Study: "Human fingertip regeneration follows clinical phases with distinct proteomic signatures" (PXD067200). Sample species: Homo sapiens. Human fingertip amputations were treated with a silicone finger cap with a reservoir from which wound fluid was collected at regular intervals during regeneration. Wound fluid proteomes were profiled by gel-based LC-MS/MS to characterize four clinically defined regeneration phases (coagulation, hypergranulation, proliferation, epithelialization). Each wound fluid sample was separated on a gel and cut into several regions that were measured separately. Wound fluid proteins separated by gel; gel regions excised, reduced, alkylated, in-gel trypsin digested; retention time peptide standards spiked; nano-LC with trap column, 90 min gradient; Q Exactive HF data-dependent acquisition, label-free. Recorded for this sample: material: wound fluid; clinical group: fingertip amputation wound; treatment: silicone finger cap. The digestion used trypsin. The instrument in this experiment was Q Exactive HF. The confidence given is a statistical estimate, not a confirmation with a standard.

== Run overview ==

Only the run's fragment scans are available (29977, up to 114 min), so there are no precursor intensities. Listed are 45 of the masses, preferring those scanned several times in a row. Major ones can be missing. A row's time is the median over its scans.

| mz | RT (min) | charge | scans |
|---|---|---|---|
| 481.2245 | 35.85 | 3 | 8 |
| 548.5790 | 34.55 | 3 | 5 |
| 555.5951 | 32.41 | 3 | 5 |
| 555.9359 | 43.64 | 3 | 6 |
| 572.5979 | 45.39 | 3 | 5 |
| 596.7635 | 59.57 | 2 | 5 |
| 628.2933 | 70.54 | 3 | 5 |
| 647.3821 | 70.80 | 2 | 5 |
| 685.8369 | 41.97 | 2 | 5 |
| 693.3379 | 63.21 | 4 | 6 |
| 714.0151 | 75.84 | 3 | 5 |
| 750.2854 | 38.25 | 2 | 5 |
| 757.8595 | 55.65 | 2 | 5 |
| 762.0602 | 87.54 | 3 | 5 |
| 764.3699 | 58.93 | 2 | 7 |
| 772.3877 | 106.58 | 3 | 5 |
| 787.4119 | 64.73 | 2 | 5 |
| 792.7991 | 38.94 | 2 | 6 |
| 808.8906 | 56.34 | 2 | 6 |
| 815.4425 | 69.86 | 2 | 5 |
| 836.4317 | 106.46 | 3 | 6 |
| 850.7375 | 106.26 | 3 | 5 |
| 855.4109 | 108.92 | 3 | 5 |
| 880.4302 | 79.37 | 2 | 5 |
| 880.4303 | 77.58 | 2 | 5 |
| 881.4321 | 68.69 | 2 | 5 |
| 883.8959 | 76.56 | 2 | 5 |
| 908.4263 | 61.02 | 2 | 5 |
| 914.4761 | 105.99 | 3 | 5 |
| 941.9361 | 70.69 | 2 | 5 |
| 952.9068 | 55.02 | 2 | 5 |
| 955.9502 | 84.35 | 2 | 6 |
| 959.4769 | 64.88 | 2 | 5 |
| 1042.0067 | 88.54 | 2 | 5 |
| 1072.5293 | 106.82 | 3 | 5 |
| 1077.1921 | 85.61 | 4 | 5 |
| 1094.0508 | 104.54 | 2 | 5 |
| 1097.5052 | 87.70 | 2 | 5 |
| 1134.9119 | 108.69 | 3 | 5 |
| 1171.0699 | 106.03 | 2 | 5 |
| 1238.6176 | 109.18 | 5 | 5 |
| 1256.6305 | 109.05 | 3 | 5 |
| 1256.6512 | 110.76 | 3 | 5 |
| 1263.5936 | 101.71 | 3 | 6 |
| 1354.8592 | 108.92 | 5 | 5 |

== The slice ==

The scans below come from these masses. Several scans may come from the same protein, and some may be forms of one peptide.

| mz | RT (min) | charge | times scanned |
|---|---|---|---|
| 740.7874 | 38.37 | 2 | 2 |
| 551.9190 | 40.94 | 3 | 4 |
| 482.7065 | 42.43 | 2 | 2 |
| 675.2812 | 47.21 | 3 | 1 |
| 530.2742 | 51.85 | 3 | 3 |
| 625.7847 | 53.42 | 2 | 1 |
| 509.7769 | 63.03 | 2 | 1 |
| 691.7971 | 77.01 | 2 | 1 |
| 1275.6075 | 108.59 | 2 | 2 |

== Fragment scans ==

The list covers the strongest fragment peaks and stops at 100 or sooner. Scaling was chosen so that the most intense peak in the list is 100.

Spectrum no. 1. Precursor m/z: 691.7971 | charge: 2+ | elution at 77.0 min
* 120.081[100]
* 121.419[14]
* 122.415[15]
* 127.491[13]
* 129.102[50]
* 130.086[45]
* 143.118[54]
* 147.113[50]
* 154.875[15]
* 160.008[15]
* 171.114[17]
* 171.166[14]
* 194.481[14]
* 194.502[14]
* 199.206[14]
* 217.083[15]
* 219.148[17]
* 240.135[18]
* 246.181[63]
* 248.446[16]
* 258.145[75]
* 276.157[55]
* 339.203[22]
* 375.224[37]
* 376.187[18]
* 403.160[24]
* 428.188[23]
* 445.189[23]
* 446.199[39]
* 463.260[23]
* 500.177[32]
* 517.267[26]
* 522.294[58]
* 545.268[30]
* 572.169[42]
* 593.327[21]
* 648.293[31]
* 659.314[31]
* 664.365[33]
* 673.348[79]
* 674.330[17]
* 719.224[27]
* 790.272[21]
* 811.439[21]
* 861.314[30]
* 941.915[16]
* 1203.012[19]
Interpretation: AVM[Oxidation]DDFAAFVEK with an aluminium ion in place of three protons (+23.958 Da); the site is not settled, 90%
Peak labels: 120.081 is F immonium; 129.102 is y1-H2O; 130.086 is y1-NH3; 143.118 is a2; 147.113 is y1; 171.114 is b2; 258.145 is y2-H2O; 276.157 is y2; 375.224 is y3; 376.187 is FVE internal; 522.294 is y4; 572.169 is b5; 593.327 is y5; 664.365 is y6; 719.224 is b6; 790.272 is b7; 811.439 is y7; 861.314 is b8

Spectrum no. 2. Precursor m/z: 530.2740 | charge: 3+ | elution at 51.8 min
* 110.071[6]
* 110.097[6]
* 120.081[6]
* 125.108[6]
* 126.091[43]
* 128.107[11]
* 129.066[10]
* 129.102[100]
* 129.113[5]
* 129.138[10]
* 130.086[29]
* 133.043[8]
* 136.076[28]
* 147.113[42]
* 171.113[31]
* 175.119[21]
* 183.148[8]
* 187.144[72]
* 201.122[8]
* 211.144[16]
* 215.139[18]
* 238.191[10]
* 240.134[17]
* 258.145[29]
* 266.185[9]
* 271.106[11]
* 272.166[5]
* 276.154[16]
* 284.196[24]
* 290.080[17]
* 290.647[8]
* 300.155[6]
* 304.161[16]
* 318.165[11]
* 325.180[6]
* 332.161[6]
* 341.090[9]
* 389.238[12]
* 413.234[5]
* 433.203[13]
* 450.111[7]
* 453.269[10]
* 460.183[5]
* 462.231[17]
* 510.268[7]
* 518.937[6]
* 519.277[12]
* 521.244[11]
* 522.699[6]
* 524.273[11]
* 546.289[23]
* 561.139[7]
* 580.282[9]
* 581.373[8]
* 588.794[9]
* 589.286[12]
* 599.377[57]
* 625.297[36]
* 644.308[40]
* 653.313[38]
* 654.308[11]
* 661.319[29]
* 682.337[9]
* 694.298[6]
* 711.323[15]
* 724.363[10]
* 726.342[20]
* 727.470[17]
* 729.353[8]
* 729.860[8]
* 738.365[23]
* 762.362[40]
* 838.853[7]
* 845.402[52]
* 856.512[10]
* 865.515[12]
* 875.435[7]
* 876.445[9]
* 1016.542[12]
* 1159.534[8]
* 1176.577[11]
Interpretation: LK[Acetyl]EC[Carbamidomethyl]C[Carbamidomethyl]EKPLLEK, 80%; else [Acetyl]-LKEC[Carbamidomethyl]C[Carbamidomethyl]EKPLLEK, 5%
Peak labels (first sequence): 126.091 is K(ac)-NH3 immonium; 129.102 is y1-H2O; 130.086 is y1-NH3; 133.043 is C(cam) immonium; 147.113 is y1; 258.145 is y2-H2O; 266.185 is b2-H2O; 276.154 is y2; 284.196 is b2; 389.238 is y3; 413.234 is b3; 450.111 is EC[Carbamidomethyl]C[Carbamidomethyl] internal; 453.269 is PLLE internal; 460.183 is K[Acetyl]EC[Carbamidomethyl] internal; 524.273 is precursor-H2O^3+; 580.282 is y9-NH3^2+; 588.794 is y9^2+; 599.377 is y5; 644.308 is y10-H2O^2+; 653.313 is y10^2+; 727.470 is y6; 729.353 is y11-H2O^2+; 729.860 is y11-NH3^2+; 738.365 is y11^2+; 856.512 is y7; 1016.542 is y8; 1159.534 is y9-NH3; 1176.577 is y9

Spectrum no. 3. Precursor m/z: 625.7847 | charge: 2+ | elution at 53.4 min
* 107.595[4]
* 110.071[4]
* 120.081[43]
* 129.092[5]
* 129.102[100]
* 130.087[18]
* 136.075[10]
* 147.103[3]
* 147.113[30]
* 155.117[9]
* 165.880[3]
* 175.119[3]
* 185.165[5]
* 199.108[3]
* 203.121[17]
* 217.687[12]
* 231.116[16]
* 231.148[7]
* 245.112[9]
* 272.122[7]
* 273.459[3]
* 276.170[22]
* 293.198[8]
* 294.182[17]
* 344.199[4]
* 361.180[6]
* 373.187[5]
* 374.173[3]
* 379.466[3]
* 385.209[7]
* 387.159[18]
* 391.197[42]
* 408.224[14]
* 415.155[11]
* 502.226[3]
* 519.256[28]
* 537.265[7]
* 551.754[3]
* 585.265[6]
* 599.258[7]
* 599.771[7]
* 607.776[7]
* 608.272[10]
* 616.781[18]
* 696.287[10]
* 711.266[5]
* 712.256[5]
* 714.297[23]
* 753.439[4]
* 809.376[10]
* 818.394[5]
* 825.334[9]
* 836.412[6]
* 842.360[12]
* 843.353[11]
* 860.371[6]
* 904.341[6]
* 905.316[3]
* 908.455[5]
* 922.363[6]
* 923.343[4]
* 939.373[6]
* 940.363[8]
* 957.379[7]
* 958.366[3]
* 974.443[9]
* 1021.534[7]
Interpretation: FKDLGEENFK with an aluminium ion in place of three protons (+23.958 Da); the site is not settled, 90%
Peak labels: 120.081 is F immonium; 129.102 is y1-H2O; 130.087 is y1-NH3; 147.113 is y1; 276.170 is b2; 294.182 is y2; 387.159 is a3; 391.197 is y3-NH3; 408.224 is y3; 415.155 is b3; 519.256 is y4-H2O; 537.265 is y4; 585.265 is b5; 616.781 is precursor-H2O^2+; 696.287 is b6-H2O; 714.297 is b6; 818.394 is y7-H2O; 825.334 is b7-H2O; 836.412 is y7; 843.353 is b7; 939.373 is b8-H2O; 940.363 is b8-NH3; 957.379 is b8; 958.366 is y8-NH3

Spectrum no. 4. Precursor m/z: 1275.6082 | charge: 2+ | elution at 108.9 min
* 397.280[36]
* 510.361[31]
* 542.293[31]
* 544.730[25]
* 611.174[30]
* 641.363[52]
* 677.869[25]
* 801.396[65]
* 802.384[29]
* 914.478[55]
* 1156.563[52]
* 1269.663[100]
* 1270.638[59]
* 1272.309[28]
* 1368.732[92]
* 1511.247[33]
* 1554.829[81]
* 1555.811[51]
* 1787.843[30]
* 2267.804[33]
Interpretation: not identified

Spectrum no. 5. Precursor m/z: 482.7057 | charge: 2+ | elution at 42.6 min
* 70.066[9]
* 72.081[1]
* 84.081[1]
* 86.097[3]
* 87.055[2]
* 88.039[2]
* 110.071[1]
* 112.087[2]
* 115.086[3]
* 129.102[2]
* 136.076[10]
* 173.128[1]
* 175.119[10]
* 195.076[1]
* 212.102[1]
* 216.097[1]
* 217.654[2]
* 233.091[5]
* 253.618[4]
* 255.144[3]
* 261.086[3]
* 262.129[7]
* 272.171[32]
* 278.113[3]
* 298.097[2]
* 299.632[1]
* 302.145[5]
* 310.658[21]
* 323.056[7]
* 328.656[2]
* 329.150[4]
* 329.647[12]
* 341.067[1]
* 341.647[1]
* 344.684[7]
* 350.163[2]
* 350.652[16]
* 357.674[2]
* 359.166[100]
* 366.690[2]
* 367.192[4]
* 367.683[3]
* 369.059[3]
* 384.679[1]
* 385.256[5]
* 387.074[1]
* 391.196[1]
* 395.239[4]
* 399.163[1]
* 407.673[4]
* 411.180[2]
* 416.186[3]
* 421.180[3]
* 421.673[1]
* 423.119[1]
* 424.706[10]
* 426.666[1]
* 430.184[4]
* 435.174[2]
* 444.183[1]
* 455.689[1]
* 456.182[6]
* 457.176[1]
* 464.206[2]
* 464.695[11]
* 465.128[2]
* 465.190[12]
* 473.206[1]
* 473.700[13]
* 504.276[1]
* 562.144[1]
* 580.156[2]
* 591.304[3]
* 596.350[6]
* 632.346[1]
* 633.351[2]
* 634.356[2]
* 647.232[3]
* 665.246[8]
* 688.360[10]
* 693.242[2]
Interpretation: DDNPNLPR plus an aluminium ion in place of three protons (+23.958 Da), site not determined, 90%
Peak labels: 70.066 is P immonium; 86.097 is L/I immonium; 87.055 is N immonium; 88.039 is D immonium; 112.087 is R-NH3 immonium; 175.119 is y1; 255.144 is y2-NH3; 272.171 is y2; 341.067 is a3; 369.059 is b3; 385.256 is y3; 473.700 is precursor-H2O^2+; 562.144 is b5-H2O; 580.156 is b5; 596.350 is y5; 665.246 is a6; 693.242 is b6

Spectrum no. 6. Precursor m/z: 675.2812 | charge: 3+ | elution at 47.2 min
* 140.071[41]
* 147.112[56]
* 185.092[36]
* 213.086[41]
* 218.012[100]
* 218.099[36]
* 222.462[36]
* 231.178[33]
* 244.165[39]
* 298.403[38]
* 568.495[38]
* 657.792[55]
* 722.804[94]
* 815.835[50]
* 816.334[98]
Interpretation: unassigned

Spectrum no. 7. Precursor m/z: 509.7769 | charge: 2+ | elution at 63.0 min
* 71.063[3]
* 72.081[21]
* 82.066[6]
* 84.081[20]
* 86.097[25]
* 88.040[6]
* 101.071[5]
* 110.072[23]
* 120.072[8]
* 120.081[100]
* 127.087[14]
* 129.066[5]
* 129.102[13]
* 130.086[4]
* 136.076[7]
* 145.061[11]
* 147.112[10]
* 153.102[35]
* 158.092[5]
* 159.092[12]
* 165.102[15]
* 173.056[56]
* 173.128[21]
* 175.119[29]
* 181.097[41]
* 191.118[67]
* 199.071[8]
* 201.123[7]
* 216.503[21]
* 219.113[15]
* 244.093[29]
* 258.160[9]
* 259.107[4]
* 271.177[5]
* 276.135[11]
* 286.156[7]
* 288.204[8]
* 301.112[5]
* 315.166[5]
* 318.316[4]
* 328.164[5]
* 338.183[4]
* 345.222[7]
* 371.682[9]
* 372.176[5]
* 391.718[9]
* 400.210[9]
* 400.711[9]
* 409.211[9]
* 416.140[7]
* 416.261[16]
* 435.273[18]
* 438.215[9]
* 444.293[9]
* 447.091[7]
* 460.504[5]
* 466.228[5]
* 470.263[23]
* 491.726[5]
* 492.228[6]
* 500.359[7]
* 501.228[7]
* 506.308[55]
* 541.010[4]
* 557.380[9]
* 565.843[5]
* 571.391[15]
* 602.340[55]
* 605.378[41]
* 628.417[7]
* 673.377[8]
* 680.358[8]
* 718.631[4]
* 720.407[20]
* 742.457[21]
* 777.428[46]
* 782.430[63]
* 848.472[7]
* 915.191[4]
Interpretation: QDM[Oxidation]ARLLR, 65%
Peak labels: 86.097 is L/I immonium; 88.040 is D immonium; 101.071 is a1; 158.092 is y1-NH3; 175.119 is y1; 244.093 is b2; 271.177 is y2-NH3; 288.204 is y2; 557.380 is y4; 628.417 is y5
Apparently also in the isolation window: DGAGDVAFIR [z=2] - 173.056 is b2; 301.112 is b4; 416.140 is b5; 435.273 is y3; 506.308 is y4; 605.378 is y5; 720.407 is y6; 777.428 is y7

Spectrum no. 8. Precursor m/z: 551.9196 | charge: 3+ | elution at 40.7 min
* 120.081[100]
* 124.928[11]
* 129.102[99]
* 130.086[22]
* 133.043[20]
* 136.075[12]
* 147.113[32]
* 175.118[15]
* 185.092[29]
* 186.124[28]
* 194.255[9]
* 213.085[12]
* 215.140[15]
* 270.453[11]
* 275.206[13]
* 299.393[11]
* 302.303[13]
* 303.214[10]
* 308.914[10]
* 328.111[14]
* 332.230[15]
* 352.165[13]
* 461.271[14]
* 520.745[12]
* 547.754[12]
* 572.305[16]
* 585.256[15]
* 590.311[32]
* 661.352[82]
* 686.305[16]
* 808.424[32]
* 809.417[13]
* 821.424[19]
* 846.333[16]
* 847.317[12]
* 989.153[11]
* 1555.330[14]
Interpretation: [Delta:H(2)C(2)]-ADDKETC[Carbamidomethyl]FAEEGKK, 90%
Peak labels: 120.081 is F immonium; 129.102 is y1-H2O; 130.086 is y1-NH3; 133.043 is C(cam) immonium; 147.113 is y1; 185.092 is a2; 186.124 is GK internal; 213.085 is b2; 275.206 is y2; 328.111 is b3; 332.230 is y3; 461.271 is y4; 572.305 is y5-H2O; 585.256 is b5; 590.311 is y5; 661.352 is y6; 686.305 is b6; 808.424 is y7; 846.333 is b7

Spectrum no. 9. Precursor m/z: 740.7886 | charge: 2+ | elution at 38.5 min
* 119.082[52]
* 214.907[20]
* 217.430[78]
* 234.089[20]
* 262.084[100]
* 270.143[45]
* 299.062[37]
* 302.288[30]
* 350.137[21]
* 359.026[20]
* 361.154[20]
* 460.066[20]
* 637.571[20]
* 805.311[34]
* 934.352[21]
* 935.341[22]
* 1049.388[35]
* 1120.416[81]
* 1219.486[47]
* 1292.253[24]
Interpretation: TC[Carbamidomethyl]VADESAENC[Carbamidomethyl]D[Dehydrated]K, 25%; else TC[Carbamidomethyl]VADES[Dehydrated]AENC[Carbamidomethyl]DK, 10%
Peak labels (first sequence): 234.089 is a2; 262.084 is b2; 361.154 is b3; 805.311 is y7; 934.352 is y8; 1049.388 is y9; 1120.416 is y10; 1219.486 is y11

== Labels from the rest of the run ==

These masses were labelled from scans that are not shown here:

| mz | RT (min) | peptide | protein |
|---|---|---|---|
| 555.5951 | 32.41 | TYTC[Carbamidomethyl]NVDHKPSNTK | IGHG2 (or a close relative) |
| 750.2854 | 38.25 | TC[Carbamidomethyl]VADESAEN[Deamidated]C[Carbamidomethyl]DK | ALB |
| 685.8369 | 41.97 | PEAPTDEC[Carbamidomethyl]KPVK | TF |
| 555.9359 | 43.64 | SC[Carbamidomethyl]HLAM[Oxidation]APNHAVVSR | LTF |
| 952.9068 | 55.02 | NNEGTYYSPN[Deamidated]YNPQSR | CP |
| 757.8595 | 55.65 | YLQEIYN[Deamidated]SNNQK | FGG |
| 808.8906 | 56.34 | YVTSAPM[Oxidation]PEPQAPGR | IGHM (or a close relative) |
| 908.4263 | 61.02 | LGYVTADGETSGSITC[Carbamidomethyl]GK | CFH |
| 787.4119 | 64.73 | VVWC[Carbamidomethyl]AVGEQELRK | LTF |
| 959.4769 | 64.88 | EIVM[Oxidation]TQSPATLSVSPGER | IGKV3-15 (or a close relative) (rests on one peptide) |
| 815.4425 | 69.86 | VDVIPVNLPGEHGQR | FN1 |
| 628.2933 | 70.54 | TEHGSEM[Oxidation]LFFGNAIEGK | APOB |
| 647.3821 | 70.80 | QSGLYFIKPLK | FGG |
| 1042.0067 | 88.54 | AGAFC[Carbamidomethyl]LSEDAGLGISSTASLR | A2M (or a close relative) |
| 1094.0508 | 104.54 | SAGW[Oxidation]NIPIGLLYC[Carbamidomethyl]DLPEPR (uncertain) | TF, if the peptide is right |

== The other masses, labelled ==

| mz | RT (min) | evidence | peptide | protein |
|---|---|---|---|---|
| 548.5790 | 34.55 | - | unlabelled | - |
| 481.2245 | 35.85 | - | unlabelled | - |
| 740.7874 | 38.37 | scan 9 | TC[Carbamidomethyl]VADESAENC[Carbamidomethyl]D[Dehydrated]K (only a guess) | ALB, if the peptide is right |
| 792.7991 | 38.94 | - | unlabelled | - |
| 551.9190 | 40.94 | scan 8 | [Delta:H(2)C(2)]-ADDKETC[Carbamidomethyl]FAEEGKK | ALB |
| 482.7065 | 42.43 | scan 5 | DDNPNLPR and an aluminium ion in place of three protons (+23.958 Da), position not fixed by the fragments | ALB |
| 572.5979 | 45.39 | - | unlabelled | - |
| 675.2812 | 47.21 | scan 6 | unlabelled | - |
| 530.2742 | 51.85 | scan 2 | LK[Acetyl]EC[Carbamidomethyl]C[Carbamidomethyl]EKPLLEK (site uncertain) | ALB |
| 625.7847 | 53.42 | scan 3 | FKDLGEENFK and an aluminium ion in place of three protons (+23.958 Da), position not fixed by the fragments | ALB |
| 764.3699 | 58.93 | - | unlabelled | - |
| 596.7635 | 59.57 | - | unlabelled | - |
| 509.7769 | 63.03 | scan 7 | QDM[Oxidation]ARLLR (uncertain) | KRT5 (or a close relative), if the peptide is right |
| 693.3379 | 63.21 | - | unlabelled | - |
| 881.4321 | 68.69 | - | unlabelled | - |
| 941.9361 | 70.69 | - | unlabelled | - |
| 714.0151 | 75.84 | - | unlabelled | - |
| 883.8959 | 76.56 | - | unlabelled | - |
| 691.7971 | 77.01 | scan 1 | AVM[Oxidation]DDFAAFVEK with an aluminium ion in place of three protons (+23.958 Da) (unlocalised) | ALB |
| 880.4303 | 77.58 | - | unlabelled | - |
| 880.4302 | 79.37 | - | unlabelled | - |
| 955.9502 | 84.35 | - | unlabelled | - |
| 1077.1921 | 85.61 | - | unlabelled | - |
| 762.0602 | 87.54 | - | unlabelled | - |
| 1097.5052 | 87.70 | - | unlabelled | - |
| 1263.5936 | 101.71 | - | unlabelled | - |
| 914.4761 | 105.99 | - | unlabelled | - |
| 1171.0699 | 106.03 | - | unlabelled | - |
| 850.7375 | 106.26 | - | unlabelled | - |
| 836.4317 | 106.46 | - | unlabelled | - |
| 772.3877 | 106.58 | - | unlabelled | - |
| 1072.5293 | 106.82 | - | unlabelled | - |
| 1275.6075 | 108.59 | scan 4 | unlabelled | - |
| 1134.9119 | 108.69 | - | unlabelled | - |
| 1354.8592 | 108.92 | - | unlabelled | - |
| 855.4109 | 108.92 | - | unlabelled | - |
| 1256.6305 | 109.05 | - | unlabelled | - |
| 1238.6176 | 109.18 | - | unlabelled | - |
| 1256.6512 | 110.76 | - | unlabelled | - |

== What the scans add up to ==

- Scans 1, 2, 3, 5 and 8: 5 peptides of Albumin (ALB, P02768). These scans cover residues 35-44, 131-138, 299-310, 570-581 and 585-598 of its 609 residues. Scan 9 may belong here too.